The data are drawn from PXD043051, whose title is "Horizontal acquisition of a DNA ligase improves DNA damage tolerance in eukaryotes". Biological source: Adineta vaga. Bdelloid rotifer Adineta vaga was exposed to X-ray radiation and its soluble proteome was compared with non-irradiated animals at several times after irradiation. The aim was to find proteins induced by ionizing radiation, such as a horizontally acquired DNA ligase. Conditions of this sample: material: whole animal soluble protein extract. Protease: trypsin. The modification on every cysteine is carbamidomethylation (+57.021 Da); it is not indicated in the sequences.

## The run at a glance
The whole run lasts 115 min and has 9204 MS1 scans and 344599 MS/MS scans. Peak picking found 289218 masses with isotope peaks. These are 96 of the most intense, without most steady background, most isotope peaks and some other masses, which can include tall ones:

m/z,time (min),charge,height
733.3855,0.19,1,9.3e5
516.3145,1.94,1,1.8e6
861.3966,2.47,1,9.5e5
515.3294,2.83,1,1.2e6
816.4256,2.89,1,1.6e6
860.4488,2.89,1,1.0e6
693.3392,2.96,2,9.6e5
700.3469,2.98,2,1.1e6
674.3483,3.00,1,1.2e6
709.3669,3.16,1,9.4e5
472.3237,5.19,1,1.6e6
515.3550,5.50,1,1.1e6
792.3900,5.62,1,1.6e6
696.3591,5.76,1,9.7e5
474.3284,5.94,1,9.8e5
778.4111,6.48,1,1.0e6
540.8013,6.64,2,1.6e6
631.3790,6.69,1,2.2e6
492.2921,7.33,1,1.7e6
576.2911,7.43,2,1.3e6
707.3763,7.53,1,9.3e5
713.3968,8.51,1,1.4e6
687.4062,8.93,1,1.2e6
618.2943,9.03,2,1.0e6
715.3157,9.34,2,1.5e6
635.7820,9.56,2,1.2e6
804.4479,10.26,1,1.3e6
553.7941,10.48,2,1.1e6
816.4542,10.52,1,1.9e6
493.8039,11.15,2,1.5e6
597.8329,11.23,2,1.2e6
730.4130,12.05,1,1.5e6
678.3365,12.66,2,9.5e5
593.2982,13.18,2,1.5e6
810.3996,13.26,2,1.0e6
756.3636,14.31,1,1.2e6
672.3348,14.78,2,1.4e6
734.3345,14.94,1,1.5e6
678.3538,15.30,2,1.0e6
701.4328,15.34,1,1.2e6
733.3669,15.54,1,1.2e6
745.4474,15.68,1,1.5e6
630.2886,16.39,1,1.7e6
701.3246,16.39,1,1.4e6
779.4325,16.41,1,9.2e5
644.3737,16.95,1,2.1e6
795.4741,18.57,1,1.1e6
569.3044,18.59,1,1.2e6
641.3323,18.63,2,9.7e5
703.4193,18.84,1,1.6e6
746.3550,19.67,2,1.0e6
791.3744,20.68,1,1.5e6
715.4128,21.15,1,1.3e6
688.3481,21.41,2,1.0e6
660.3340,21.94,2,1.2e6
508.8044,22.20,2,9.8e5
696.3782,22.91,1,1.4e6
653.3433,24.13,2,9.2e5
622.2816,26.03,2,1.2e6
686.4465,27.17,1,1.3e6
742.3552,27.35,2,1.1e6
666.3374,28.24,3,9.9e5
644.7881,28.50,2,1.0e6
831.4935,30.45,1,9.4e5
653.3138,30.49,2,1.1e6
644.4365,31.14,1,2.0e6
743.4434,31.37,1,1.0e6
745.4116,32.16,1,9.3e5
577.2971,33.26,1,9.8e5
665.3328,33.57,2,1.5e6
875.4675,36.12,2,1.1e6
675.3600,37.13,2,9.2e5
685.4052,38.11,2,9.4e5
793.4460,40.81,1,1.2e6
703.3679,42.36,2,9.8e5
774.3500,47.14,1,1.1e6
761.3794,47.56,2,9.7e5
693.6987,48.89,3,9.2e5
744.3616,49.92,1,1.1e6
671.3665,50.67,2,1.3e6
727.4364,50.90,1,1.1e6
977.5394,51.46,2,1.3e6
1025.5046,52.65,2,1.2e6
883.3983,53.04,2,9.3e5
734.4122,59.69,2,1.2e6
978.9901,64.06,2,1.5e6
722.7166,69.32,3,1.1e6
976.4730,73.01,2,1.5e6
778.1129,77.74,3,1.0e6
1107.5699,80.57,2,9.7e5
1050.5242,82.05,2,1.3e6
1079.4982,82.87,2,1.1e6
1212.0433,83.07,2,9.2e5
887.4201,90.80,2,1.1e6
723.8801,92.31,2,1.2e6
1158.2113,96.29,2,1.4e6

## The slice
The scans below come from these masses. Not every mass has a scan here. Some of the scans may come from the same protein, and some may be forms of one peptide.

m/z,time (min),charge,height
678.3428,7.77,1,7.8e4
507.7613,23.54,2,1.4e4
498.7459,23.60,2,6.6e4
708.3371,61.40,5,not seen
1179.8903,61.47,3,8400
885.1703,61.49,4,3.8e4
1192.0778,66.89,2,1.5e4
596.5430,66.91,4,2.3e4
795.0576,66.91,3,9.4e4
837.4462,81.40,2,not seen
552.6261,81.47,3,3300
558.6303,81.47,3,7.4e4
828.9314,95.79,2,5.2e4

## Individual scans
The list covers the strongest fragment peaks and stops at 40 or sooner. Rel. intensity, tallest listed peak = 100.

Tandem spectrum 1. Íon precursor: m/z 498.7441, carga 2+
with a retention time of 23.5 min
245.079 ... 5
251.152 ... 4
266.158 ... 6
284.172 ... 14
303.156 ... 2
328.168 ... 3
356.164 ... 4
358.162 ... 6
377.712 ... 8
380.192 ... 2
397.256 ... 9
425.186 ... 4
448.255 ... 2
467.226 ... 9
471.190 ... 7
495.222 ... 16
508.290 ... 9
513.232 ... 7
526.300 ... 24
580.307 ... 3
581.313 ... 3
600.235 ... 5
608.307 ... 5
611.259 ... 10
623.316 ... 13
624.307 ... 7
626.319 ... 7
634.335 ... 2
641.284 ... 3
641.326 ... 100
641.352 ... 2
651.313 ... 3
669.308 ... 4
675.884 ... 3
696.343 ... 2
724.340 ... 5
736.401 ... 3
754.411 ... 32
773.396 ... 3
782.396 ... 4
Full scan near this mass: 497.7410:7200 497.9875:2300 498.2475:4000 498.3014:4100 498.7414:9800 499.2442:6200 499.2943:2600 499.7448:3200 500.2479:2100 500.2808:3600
Ranked matches:
1. [-18.0106]-EMIDELHK - leaning, 75%
2. other - doubtful, 25%
Source protein: Glycosyl hydrolase family 13 catalytic domain-containing protein (EDS130_LOCUS1055, A0A813N6P2, Adineta ricciae), if the peptide is right
Matched peaks:
245.079 ... 5 int. DE
251.152 ... 4 int. LH
266.158 ... 6 unassigned
284.172 ... 14 y2+
303.156 ... 2 unassigned
328.168 ... 3 a3+
356.164 ... 4 b3+
358.162 ... 6 int. IDE
377.712 ... 8 y6++
380.192 ... 2 int. ELH
397.256 ... 9 y3+
425.186 ... 4 unassigned
448.255 ... 2 unassigned
467.226 ... 9 unassigned
471.190 ... 7 b4+
495.222 ... 16 int. DELH
508.290 ... 9 y4-H2O+
513.232 ... 7 unassigned
526.300 ... 24 y4+
580.307 ... 3 unassigned
581.313 ... 3 unassigned
600.235 ... 5 b5+
608.307 ... 5 unassigned
611.259 ... 10 unassigned
623.316 ... 13 y5-H2O+
624.307 ... 7 unassigned
626.319 ... 7 unassigned
634.335 ... 2 unassigned
641.284 ... 3 unassigned
641.326 ... 100 y5+
641.352 ... 2 unassigned
651.313 ... 3 unassigned
669.308 ... 4 unassigned
675.884 ... 3 unassigned
696.343 ... 2 unassigned
724.340 ... 5 unassigned
736.401 ... 3 y6-H2O+
754.411 ... 32 y6+
773.396 ... 3 unassigned
782.396 ... 4 unassigned

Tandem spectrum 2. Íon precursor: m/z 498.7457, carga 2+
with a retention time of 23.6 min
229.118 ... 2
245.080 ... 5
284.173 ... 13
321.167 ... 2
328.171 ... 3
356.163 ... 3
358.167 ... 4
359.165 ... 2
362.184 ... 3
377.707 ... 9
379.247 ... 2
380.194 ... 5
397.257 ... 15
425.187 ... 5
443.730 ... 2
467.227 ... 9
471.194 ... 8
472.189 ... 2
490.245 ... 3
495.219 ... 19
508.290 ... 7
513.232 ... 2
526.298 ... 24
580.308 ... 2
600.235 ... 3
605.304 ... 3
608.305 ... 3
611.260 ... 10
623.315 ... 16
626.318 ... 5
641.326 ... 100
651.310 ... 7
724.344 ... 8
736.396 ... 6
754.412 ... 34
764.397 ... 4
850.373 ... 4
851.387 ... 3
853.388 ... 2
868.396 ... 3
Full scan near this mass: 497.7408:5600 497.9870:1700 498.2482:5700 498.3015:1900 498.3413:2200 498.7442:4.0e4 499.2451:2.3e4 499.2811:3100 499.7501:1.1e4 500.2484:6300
Ranked matches:
1. [-18.0106]-EMIDELHK - leaning, 75%
2. other - doubtful, 25%
Source protein: Glycosyl hydrolase family 13 catalytic domain-containing protein (EDS130_LOCUS1055, A0A813N6P2, Adineta ricciae), if the peptide is right
Matched peaks:
229.118 ... 2 int. ID
245.080 ... 5 int. DE
284.173 ... 13 y2+
321.167 ... 2 y5++
328.171 ... 3 a3+
356.163 ... 3 b3+
358.167 ... 4 unassigned
359.165 ... 2 unassigned
362.184 ... 3 int. ELH-H2O
377.707 ... 9 y6++
379.247 ... 2 y3-H2O+
380.194 ... 5 int. ELH
397.257 ... 15 y3+
425.187 ... 5 unassigned
443.730 ... 2 unassigned
467.227 ... 9 unassigned
471.194 ... 8 b4+
472.189 ... 2 unassigned
490.245 ... 3 unassigned
495.219 ... 19 int. DELH
508.290 ... 7 y4-H2O+
513.232 ... 2 unassigned
526.298 ... 24 y4+
580.308 ... 2 unassigned
600.235 ... 3 b5+
605.304 ... 3 unassigned
608.305 ... 3 unassigned
611.260 ... 10 unassigned
623.315 ... 16 y5-H2O+
626.318 ... 5 unassigned
641.326 ... 100 y5+
651.310 ... 7 unassigned
724.344 ... 8 unassigned
736.396 ... 6 y6-H2O+
754.412 ... 34 y6+
764.397 ... 4 unassigned
850.373 ... 4 b7+
851.387 ... 3 unassigned
853.388 ... 2 unassigned
868.396 ... 3 unassigned

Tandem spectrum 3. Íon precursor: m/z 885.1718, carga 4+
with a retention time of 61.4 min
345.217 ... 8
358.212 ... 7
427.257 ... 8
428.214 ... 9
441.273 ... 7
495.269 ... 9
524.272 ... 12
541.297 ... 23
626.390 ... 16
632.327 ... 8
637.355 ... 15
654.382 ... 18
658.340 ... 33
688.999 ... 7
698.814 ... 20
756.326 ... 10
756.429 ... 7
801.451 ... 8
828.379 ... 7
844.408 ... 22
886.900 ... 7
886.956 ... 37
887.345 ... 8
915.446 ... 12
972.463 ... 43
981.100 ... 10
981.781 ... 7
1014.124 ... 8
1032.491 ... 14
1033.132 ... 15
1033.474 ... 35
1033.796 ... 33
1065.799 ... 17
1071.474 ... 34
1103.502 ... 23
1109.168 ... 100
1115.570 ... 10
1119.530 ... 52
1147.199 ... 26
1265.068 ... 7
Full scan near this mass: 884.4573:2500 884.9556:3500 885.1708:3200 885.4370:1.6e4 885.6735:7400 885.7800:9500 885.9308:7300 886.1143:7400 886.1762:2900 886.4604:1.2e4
Ranked matches:
1. VILDGVYNHSDSSSPLTQIDHDYWYHHNPK - fairly confident, 90%
Source protein: Glycosyl hydrolase family 13 catalytic domain-containing protein (EDS130_LOCUS1055, A0A813N6P2, Adineta ricciae)
Matched peaks:
345.217 ... 8 unassigned
358.212 ... 7 y3+
427.257 ... 8 unassigned
428.214 ... 9 unassigned
441.273 ... 7 b4+
495.269 ... 9 y4+
524.272 ... 12 unassigned
541.297 ... 23 unassigned
626.390 ... 16 unassigned
632.327 ... 8 y5+
637.355 ... 15 unassigned
654.382 ... 18 unassigned
658.340 ... 33 unassigned
688.999 ... 7 unassigned
698.814 ... 20 y10++
756.326 ... 10 y11++
756.429 ... 7 unassigned
801.451 ... 8 unassigned
828.379 ... 7 unassigned
844.408 ... 22 unassigned
886.900 ... 7 unassigned
886.956 ... 37 unassigned
887.345 ... 8 unassigned
915.446 ... 12 unassigned
972.463 ... 43 unassigned
981.100 ... 10 y24+++
981.781 ... 7 unassigned
1014.124 ... 8 y25+++
1032.491 ... 14 y16++
1033.132 ... 15 y26+++
1033.474 ... 35 y26+++ M+1
1033.796 ... 33 unassigned
1065.799 ... 17 unassigned
1071.474 ... 34 y27+++
1103.502 ... 23 unassigned
1109.168 ... 100 y28+++
1115.570 ... 10 unassigned
1119.530 ... 52 y18++
1147.199 ... 26 unassigned
1265.068 ... 7 unassigned

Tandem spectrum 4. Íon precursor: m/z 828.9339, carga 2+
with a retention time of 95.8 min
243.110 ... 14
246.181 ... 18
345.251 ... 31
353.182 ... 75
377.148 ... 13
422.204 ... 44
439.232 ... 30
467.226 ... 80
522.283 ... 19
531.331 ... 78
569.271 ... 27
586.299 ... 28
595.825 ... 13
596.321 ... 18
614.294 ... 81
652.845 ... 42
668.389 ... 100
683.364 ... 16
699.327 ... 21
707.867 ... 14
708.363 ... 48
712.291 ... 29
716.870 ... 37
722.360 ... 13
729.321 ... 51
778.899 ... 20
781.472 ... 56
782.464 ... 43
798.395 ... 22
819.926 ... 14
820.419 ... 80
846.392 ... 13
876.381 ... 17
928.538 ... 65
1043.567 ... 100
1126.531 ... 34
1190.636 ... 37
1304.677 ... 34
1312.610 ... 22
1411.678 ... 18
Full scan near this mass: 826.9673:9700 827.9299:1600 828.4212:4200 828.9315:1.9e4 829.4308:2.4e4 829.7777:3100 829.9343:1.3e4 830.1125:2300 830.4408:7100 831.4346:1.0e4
Ranked matches:
1. [-17.0265]-QIQNFDFLHWVVK - confident, 99%
Source protein: Glycosyl hydrolase family 13 catalytic domain-containing protein (EDS130_LOCUS1055, A0A813N6P2, Adineta ricciae)
Matched peaks:
243.110 ... 14 int. QN
246.181 ... 18 y2+
345.251 ... 31 y3+
353.182 ... 75 b3+
377.148 ... 13 int. NFD
422.204 ... 44 unassigned
439.232 ... 30 a4+
467.226 ... 80 b4+
522.283 ... 19 y8++
531.331 ... 78 y4+
569.271 ... 27 unassigned
586.299 ... 28 a5+
595.825 ... 13 y9++
596.321 ... 18 y9++ M+1
614.294 ... 81 b5+
652.845 ... 42 y10++
668.389 ... 100 y5+
683.364 ... 16 unassigned
699.327 ... 21 unassigned
707.867 ... 14 y11-H2O++
708.363 ... 48 y11-NH3++
712.291 ... 29 b6-NH3+
716.870 ... 37 y11++
722.360 ... 13 unassigned
729.321 ... 51 b6+
778.899 ... 20 unassigned
781.472 ... 56 y6+
782.464 ... 43 unassigned
798.395 ... 22 unassigned
819.926 ... 14 precursor-H2O++
820.419 ... 80 precursor-NH3++
846.392 ... 13 unassigned
876.381 ... 17 b7+
928.538 ... 65 y7+
1043.567 ... 100 y8+
1126.531 ... 34 b9+
1190.636 ... 37 y9+
1304.677 ... 34 y10+
1312.610 ... 22 b10+
1411.678 ... 18 b11+

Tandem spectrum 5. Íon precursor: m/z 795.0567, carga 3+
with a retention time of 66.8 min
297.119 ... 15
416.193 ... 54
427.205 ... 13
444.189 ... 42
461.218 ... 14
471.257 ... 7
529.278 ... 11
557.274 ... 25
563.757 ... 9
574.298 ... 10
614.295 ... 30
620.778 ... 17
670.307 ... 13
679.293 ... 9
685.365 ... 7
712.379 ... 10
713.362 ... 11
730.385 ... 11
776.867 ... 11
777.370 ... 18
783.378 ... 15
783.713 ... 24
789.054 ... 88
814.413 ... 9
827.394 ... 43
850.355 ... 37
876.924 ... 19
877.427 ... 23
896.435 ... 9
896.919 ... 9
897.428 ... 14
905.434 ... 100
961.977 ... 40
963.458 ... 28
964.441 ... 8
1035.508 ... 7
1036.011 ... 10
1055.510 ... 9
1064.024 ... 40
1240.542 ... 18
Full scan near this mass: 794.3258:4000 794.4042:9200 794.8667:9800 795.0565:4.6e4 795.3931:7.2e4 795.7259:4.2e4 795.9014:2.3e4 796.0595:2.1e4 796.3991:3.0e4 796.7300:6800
Ranked matches:
1. QQGFLGVTNVVNYIGNHDHDR - confident, 99%
Source protein: Glycosyl hydrolase family 13 catalytic domain-containing protein (EDS130_LOCUS1055, A0A813N6P2, Adineta ricciae)
Matched peaks:
297.119 ... 15 b3-NH3+
416.193 ... 54 unassigned
427.205 ... 13 y3+
444.189 ... 42 b4-NH3+
461.218 ... 14 b4+
471.257 ... 7 unassigned
529.278 ... 11 unassigned
557.274 ... 25 b5-NH3+
563.757 ... 9 y9++
574.298 ... 10 b5+
614.295 ... 30 b6-NH3+
620.778 ... 17 y10++
670.307 ... 13 y11++
679.293 ... 9 y5+
685.365 ... 7 unassigned
712.379 ... 10 b7-H2O+
713.362 ... 11 b7-NH3+
730.385 ... 11 b7+
776.867 ... 11 y13++
777.370 ... 18 y13++ M+1
783.378 ... 15 unassigned
783.713 ... 24 unassigned
789.054 ... 88 precursor-H2O+++
814.413 ... 9 b8-NH3+
827.394 ... 43 y14++
850.355 ... 37 y7+
876.924 ... 19 y15++
877.427 ... 23 y15++ M+1
896.435 ... 9 y16-H2O++
896.919 ... 9 y16-NH3++
897.428 ... 14 y16-NH3++ M+1
905.434 ... 100 y16++
961.977 ... 40 y17++
963.458 ... 28 unassigned
964.441 ... 8 unassigned
1035.508 ... 7 y18++
1036.011 ... 10 y18++ M+1
1055.510 ... 9 y19-NH3++
1064.024 ... 40 y19++
1240.542 ... 18 y10+

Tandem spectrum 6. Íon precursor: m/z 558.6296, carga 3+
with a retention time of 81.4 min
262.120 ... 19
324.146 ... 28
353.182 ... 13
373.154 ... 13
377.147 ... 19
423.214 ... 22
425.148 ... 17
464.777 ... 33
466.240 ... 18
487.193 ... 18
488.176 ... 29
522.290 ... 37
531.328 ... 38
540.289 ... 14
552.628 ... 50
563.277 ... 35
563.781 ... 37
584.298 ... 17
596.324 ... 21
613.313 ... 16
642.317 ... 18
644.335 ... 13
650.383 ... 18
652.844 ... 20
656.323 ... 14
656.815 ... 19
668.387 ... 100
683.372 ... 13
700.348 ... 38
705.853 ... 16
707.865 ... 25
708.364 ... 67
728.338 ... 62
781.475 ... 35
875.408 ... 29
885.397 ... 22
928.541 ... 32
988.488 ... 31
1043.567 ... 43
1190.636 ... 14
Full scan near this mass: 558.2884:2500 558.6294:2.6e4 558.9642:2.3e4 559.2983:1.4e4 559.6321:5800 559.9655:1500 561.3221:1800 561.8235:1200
Against scan 4, the neutral mass is about 17.01 Da heavier. The peaks in common include scan 4's y4+, y5+, y6+, y7+, y8+, y8++, y9+ and y10++.
Ranked matches:
1. QIQNFDFLHWVVK - confident, 99%
Source protein: Glycosyl hydrolase family 13 catalytic domain-containing protein (EDS130_LOCUS1055, A0A813N6P2, Adineta ricciae)
Matched peaks:
262.120 ... 19 int. NF
324.146 ... 28 int. HW
353.182 ... 13 b3-NH3+
373.154 ... 13 unassigned
377.147 ... 19 int. NFD
423.214 ... 22 int. HWV
425.148 ... 17 unassigned
464.777 ... 33 y7++
466.240 ... 18 b4-H2O+
487.193 ... 18 unassigned
488.176 ... 29 unassigned
522.290 ... 37 y8++
531.328 ... 38 y4+
540.289 ... 14 unassigned
552.628 ... 50 precursor-H2O+++
563.277 ... 35 b9-H2O++
563.781 ... 37 b9-H2O++ M+1
584.298 ... 17 int. FLHW
596.324 ... 21 unassigned
613.313 ... 16 b5-H2O+
642.317 ... 18 unassigned
644.335 ... 13 y10-NH3++
650.383 ... 18 unassigned
652.844 ... 20 y10++
656.323 ... 14 b10-H2O++
656.815 ... 19 b10-NH3++
668.387 ... 100 y5+
683.372 ... 13 unassigned
700.348 ... 38 unassigned
705.853 ... 16 b11-H2O++
707.865 ... 25 y11-H2O++
708.364 ... 67 y11-NH3++
728.338 ... 62 b6-H2O+
781.475 ... 35 y6+
875.408 ... 29 b7-H2O+
885.397 ... 22 unassigned
928.541 ... 32 y7+
988.488 ... 31 b8-H2O+
1043.567 ... 43 y8+
1190.636 ... 14 y9+

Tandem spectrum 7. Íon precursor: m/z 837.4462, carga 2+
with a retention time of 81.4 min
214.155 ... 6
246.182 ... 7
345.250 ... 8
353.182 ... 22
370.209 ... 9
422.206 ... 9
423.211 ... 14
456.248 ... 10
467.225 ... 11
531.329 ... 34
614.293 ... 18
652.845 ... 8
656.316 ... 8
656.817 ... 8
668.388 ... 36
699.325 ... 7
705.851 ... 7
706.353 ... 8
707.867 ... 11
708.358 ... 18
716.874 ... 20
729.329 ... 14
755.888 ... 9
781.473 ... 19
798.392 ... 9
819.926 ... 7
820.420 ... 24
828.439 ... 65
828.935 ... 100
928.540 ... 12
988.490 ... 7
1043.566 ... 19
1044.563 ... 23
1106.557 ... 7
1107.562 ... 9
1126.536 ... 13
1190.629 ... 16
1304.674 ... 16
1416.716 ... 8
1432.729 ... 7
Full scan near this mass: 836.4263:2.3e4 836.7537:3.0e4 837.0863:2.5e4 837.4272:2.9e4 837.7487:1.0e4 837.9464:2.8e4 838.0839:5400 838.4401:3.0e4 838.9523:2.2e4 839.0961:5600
Same neutral mass as scan 6, at another charge and at about the same time. The peaks in common include that scan's y4+, y5+, y6+, y7+, y8+, y9+ and y10++.
Ranked matches:
1. QIQNFDFLHWVVK - confident, 99%
Source protein: Glycosyl hydrolase family 13 catalytic domain-containing protein (EDS130_LOCUS1055, A0A813N6P2, Adineta ricciae)
Matched peaks:
214.155 ... 6 a2+
246.182 ... 7 y2+
345.250 ... 8 y3+
353.182 ... 22 b3-NH3+
370.209 ... 9 b3+
422.206 ... 9 unassigned
423.211 ... 14 int. HWV
456.248 ... 10 unassigned
467.225 ... 11 b4-NH3+
531.329 ... 34 y4+
614.293 ... 18 b5-NH3+
652.845 ... 8 y10++
656.316 ... 8 b10-H2O++
656.817 ... 8 b10-NH3++
668.388 ... 36 y5+
699.325 ... 7 unassigned
705.851 ... 7 b11-H2O++
706.353 ... 8 b11-NH3++
707.867 ... 11 y11-H2O++
708.358 ... 18 y11-NH3++
716.874 ... 20 y11++
729.329 ... 14 b6-NH3+
755.888 ... 9 b12-NH3++
781.473 ... 19 y6+
798.392 ... 9 unassigned
819.926 ... 7 unassigned
820.420 ... 24 unassigned
828.439 ... 65 precursor-H2O++
828.935 ... 100 precursor-NH3++
928.540 ... 12 y7+
988.490 ... 7 b8-H2O+
1043.566 ... 19 y8+
1044.563 ... 23 y8+ M+1
1106.557 ... 7 unassigned
1107.562 ... 9 unassigned
1126.536 ... 13 b9-NH3+
1190.629 ... 16 y9+
1304.674 ... 16 y10+
1416.716 ... 8 unassigned
1432.729 ... 7 y11+

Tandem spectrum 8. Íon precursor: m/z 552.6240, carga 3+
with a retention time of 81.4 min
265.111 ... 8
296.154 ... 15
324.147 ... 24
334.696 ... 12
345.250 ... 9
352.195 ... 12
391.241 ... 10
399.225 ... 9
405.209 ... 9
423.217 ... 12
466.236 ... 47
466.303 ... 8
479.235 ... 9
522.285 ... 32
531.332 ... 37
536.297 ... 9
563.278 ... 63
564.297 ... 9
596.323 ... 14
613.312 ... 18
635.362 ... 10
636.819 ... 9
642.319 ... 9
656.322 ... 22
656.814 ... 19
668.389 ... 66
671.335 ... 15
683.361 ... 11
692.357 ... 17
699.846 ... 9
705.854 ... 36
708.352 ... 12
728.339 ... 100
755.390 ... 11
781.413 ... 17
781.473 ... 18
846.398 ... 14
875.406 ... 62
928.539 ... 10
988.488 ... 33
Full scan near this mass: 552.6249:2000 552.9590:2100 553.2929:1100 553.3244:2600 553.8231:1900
Against scan 6, this peptide measures about 18.02 Da lighter. Recurring here: that scan's y4+, y5+, y6+ and y7+.
Ranked matches:
1. QIQNFD[-18.0106]FLHWVVK - leaning, 70%
2. other - doubtful, 30%
Source protein: Glycosyl hydrolase family 13 catalytic domain-containing protein (EDS130_LOCUS1055, A0A813N6P2, Adineta ricciae), if the peptide is right
Matched peaks:
265.111 ... 8 unassigned
296.154 ... 15 unassigned
324.147 ... 24 int. HW
334.696 ... 12 y5++
345.250 ... 9 y3+
352.195 ... 12 b3-H2O+
391.241 ... 10 y6++
399.225 ... 9 unassigned
405.209 ... 9 unassigned
423.217 ... 12 int. HWV
466.236 ... 47 b4-H2O+
466.303 ... 8 unassigned
479.235 ... 9 unassigned
522.285 ... 32 int. HWVV
531.332 ... 37 y4+
536.297 ... 9 int. LHWV
563.278 ... 63 b9++
564.297 ... 9 unassigned
596.323 ... 14 unassigned
613.312 ... 18 b5-H2O+
635.362 ... 10 unassigned
636.819 ... 9 unassigned
642.319 ... 9 unassigned
656.322 ... 22 b10++
656.814 ... 19 unassigned
668.389 ... 66 y5+
671.335 ... 15 unassigned
683.361 ... 11 unassigned
692.357 ... 17 unassigned
699.846 ... 9 unassigned
705.854 ... 36 b11++
708.352 ... 12 unassigned
728.339 ... 100 b6+
755.390 ... 11 b12++
781.413 ... 17 unassigned
781.473 ... 18 y6+
846.398 ... 14 unassigned
875.406 ... 62 b7+
928.539 ... 10 y7+
988.488 ... 33 b8+

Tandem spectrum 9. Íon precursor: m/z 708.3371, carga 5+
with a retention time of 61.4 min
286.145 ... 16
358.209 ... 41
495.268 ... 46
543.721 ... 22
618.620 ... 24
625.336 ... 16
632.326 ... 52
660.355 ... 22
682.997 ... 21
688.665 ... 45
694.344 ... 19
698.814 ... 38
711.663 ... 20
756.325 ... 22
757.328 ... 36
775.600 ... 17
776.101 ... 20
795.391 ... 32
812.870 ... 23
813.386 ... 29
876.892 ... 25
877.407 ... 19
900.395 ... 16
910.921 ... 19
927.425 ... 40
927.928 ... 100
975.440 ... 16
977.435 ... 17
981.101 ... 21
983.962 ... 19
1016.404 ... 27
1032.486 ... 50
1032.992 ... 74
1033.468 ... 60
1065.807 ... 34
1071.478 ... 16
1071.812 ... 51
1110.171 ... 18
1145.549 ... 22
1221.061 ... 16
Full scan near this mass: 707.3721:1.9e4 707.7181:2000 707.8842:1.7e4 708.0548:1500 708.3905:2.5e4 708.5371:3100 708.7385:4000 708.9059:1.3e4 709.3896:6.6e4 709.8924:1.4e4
Same neutral mass as scan 3, at another charge and at about the same time. The peaks in common include scan 3's y3+, y4+, y5+, y10++, y11++, y16++, y24+++ and y27+++.
Ranked matches:
1. VILDGVYNHSDSSSPLTQIDHDYWYHHNPK - fairly confident, 90%
Source protein: Glycosyl hydrolase family 13 catalytic domain-containing protein (EDS130_LOCUS1055, A0A813N6P2, Adineta ricciae)
Matched peaks:
286.145 ... 16 unassigned
358.209 ... 41 y3+
495.268 ... 46 y4+
543.721 ... 22 unassigned
618.620 ... 24 y14+++
625.336 ... 16 unassigned
632.326 ... 52 y5+
660.355 ... 22 unassigned
682.997 ... 21 unassigned
688.665 ... 45 y16+++
694.344 ... 19 unassigned
698.814 ... 38 y10++
711.663 ... 20 unassigned
756.325 ... 22 y11++
757.328 ... 36 unassigned
775.600 ... 17 unassigned
776.101 ... 20 unassigned
795.391 ... 32 y6+
812.870 ... 23 y12++
813.386 ... 29 unassigned
876.892 ... 25 y13++
877.407 ... 19 unassigned
900.395 ... 16 unassigned
910.921 ... 19 unassigned
927.425 ... 40 y14++
927.928 ... 100 unassigned
975.440 ... 16 y15-NH3++
977.435 ... 17 unassigned
981.101 ... 21 y24+++
983.962 ... 19 y15++
1016.404 ... 27 unassigned
1032.486 ... 50 y16++
1032.992 ... 74 y16++ M+1
1033.468 ... 60 unassigned
1065.807 ... 34 unassigned
1071.478 ... 16 y27+++
1071.812 ... 51 y27+++ M+1
1110.171 ... 18 unassigned
1145.549 ... 22 unassigned
1221.061 ... 16 unassigned

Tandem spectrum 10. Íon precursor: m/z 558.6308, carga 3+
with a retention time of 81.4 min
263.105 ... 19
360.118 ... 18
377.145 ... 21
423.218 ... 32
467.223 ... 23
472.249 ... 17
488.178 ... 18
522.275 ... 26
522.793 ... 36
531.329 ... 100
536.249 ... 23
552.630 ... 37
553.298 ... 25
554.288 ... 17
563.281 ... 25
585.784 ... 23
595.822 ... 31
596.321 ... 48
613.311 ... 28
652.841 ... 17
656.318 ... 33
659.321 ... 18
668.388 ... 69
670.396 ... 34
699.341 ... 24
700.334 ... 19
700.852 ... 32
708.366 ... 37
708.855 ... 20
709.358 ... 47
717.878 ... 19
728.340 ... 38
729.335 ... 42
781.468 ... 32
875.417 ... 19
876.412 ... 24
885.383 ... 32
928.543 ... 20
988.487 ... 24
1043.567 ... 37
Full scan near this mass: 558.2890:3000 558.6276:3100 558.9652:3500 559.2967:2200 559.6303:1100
Same precursor as scan 6 and at about the same time. Recurring here: that scan's y4+, y5+, y6+, y7+, y8+ and y10++.
Ranked matches:
1. QIQNFDFLHWVVK - confident, 99%
Source protein: Glycosyl hydrolase family 13 catalytic domain-containing protein (EDS130_LOCUS1055, A0A813N6P2, Adineta ricciae)
Matched peaks:
263.105 ... 19 unassigned
360.118 ... 18 unassigned
377.145 ... 21 int. NFD
423.218 ... 32 unassigned
467.223 ... 23 b4-NH3+
472.249 ... 17 unassigned
488.178 ... 18 unassigned
522.275 ... 26 unassigned
522.793 ... 36 unassigned
531.329 ... 100 y4+
536.249 ... 23 unassigned
552.630 ... 37 precursor-H2O+++
553.298 ... 25 unassigned
554.288 ... 17 unassigned
563.281 ... 25 b9-H2O++
585.784 ... 23 unassigned
595.822 ... 31 y9++
596.321 ... 48 unassigned
613.311 ... 28 b5-H2O+
652.841 ... 17 y10++
656.318 ... 33 b10-H2O++
659.321 ... 18 unassigned
668.388 ... 69 y5+
670.396 ... 34 unassigned
699.341 ... 24 unassigned
700.334 ... 19 unassigned
700.852 ... 32 unassigned
708.366 ... 37 y11-NH3++
708.855 ... 20 unassigned
709.358 ... 47 unassigned
717.878 ... 19 unassigned
728.340 ... 38 b6-H2O+
729.335 ... 42 unassigned
781.468 ... 32 y6+
875.417 ... 19 unassigned
876.412 ... 24 unassigned
885.383 ... 32 unassigned
928.543 ... 20 y7+
988.487 ... 24 b8-H2O+
1043.567 ... 37 y8+

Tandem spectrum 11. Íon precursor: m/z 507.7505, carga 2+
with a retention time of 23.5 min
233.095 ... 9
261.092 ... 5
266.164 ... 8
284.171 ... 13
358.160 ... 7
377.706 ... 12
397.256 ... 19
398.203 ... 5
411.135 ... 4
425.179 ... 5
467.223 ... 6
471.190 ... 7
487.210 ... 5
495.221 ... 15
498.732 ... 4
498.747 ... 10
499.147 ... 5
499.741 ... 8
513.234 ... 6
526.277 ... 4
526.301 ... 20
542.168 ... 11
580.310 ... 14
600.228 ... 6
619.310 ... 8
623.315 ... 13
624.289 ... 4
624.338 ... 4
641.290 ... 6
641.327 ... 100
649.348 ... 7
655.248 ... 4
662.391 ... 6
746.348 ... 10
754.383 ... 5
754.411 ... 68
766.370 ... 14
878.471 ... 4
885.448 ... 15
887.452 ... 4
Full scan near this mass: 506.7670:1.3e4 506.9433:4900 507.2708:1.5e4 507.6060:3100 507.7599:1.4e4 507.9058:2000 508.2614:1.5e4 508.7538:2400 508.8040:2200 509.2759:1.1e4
Ranked matches:
1. EMIDELHK - confident, 99%
Source protein: Glycosyl hydrolase family 13 catalytic domain-containing protein (EDS130_LOCUS1055, A0A813N6P2, Adineta ricciae)
Matched peaks:
233.095 ... 9 a2+
261.092 ... 5 b2+
266.164 ... 8 unassigned
284.171 ... 13 y2+
358.160 ... 7 int. IDE
377.706 ... 12 y6++
397.256 ... 19 y3+
398.203 ... 5 unassigned
411.135 ... 4 unassigned
425.179 ... 5 unassigned
467.223 ... 6 unassigned
471.190 ... 7 b4-H2O+
487.210 ... 5 unassigned
495.221 ... 15 int. DELH
498.732 ... 4 unassigned
498.747 ... 10 precursor-H2O++
499.147 ... 5 unassigned
499.741 ... 8 unassigned
513.234 ... 6 unassigned
526.277 ... 4 unassigned
526.301 ... 20 y4+
542.168 ... 11 unassigned
580.310 ... 14 unassigned
600.228 ... 6 b5-H2O+
619.310 ... 8 unassigned
623.315 ... 13 y5-H2O+
624.289 ... 4 y5-NH3+
624.338 ... 4 unassigned
641.290 ... 6 unassigned
641.327 ... 100 y5+
649.348 ... 7 unassigned
655.248 ... 4 unassigned
662.391 ... 6 unassigned
746.348 ... 10 unassigned
754.383 ... 5 unassigned
754.411 ... 68 y6+
766.370 ... 14 unassigned
878.471 ... 4 unassigned
885.448 ... 15 y7+
887.452 ... 4 unassigned

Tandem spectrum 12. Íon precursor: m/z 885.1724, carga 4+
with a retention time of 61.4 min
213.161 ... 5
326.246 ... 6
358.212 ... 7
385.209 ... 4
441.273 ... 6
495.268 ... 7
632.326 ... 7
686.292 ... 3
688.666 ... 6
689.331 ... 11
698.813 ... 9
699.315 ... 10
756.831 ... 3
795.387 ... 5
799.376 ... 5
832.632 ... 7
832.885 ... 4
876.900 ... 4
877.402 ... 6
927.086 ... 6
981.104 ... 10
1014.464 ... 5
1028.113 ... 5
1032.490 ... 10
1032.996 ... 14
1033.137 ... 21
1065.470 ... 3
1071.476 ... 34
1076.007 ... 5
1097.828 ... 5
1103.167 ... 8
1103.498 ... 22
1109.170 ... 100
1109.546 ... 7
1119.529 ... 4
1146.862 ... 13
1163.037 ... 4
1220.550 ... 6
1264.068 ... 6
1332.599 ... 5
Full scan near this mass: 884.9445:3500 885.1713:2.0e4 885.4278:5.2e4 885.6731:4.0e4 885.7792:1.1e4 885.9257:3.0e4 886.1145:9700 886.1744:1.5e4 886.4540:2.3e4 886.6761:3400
The same precursor as scan 3 and at about the same time. The peaks in common include scan 3's y5+, y10++, y16++, y18++, y24+++, y26+++, y27+++ and y28+++.
Ranked matches:
1. VILDGVYNHSDSSSPLTQIDHDYWYHHNPK - confident, 99%
Source protein: Glycosyl hydrolase family 13 catalytic domain-containing protein (EDS130_LOCUS1055, A0A813N6P2, Adineta ricciae)
Matched peaks:
213.161 ... 5 b2+
326.246 ... 6 b3+
358.212 ... 7 y3+
385.209 ... 4 int. LDGV
441.273 ... 6 b4+
495.268 ... 7 y4+
632.326 ... 7 y5+
686.292 ... 3 unassigned
688.666 ... 6 y16+++
689.331 ... 11 unassigned
698.813 ... 9 y10++
699.315 ... 10 y10++ M+1
756.831 ... 3 unassigned
795.387 ... 5 y6+
799.376 ... 5 unassigned
832.632 ... 7 unassigned
832.885 ... 4 unassigned
876.900 ... 4 y13++
877.402 ... 6 y13++ M+1
927.086 ... 6 unassigned
981.104 ... 10 y24+++
1014.464 ... 5 unassigned
1028.113 ... 5 unassigned
1032.490 ... 10 y16++
1032.996 ... 14 y16++ M+1
1033.137 ... 21 y26+++
1065.470 ... 3 unassigned
1071.476 ... 34 y27+++
1076.007 ... 5 y17++
1097.828 ... 5 unassigned
1103.167 ... 8 unassigned
1103.498 ... 22 unassigned
1109.170 ... 100 y28+++
1109.546 ... 7 unassigned
1119.529 ... 4 y18++
1146.862 ... 13 y29+++
1163.037 ... 4 y19++
1220.550 ... 6 y20++
1264.068 ... 6 y21++
1332.599 ... 5 y22++

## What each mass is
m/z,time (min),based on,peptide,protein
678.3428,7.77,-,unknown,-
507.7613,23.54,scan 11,EMIDELHK,Glycosyl hydrolase family 13 catalytic domain-containing protein (A0A813N6P2)
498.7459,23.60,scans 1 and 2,[-18.0106]-EMIDELHK (uncertain),"Glycosyl hydrolase family 13 catalytic domain-containing protein (A0A813N6P2), if the peptide is right"
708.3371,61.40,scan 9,VILDGVYNHSDSSSPLTQIDHDYWYHHNPK,Glycosyl hydrolase family 13 catalytic domain-containing protein (A0A813N6P2)
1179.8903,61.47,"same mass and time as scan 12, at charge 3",VILDGVYNHSDSSSPLTQIDHDYWYHHNPK,Glycosyl hydrolase family 13 catalytic domain-containing protein (A0A813N6P2)
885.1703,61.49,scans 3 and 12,VILDGVYNHSDSSSPLTQIDHDYWYHHNPK,Glycosyl hydrolase family 13 catalytic domain-containing protein (A0A813N6P2)
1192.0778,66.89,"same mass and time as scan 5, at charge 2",QQGFLGVTNVVNYIGNHDHDR,Glycosyl hydrolase family 13 catalytic domain-containing protein (A0A813N6P2)
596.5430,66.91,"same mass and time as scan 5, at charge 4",QQGFLGVTNVVNYIGNHDHDR,Glycosyl hydrolase family 13 catalytic domain-containing protein (A0A813N6P2)
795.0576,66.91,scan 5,QQGFLGVTNVVNYIGNHDHDR,Glycosyl hydrolase family 13 catalytic domain-containing protein (A0A813N6P2)
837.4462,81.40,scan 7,QIQNFDFLHWVVK,Glycosyl hydrolase family 13 catalytic domain-containing protein (A0A813N6P2)
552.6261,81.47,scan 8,QIQNFD[-18.0106]FLHWVVK (uncertain),"Glycosyl hydrolase family 13 catalytic domain-containing protein (A0A813N6P2), if the peptide is right"
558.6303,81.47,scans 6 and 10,QIQNFDFLHWVVK,Glycosyl hydrolase family 13 catalytic domain-containing protein (A0A813N6P2)
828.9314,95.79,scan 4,[-17.0265]-QIQNFDFLHWVVK,Glycosyl hydrolase family 13 catalytic domain-containing protein (A0A813N6P2)

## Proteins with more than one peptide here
- Scans 3, 4, 5, 6, 7, 9, 10, 11 and 12: 4 peptides of Glycosyl hydrolase family 13 catalytic domain-containing protein (EDS130_LOCUS1055, A0A813N6P2, Adineta ricciae). These scans cover residues 276-283, 288-317, 368-380 and 445-465 of its 694 residues. Scans 1, 2 and 8 may belong here too.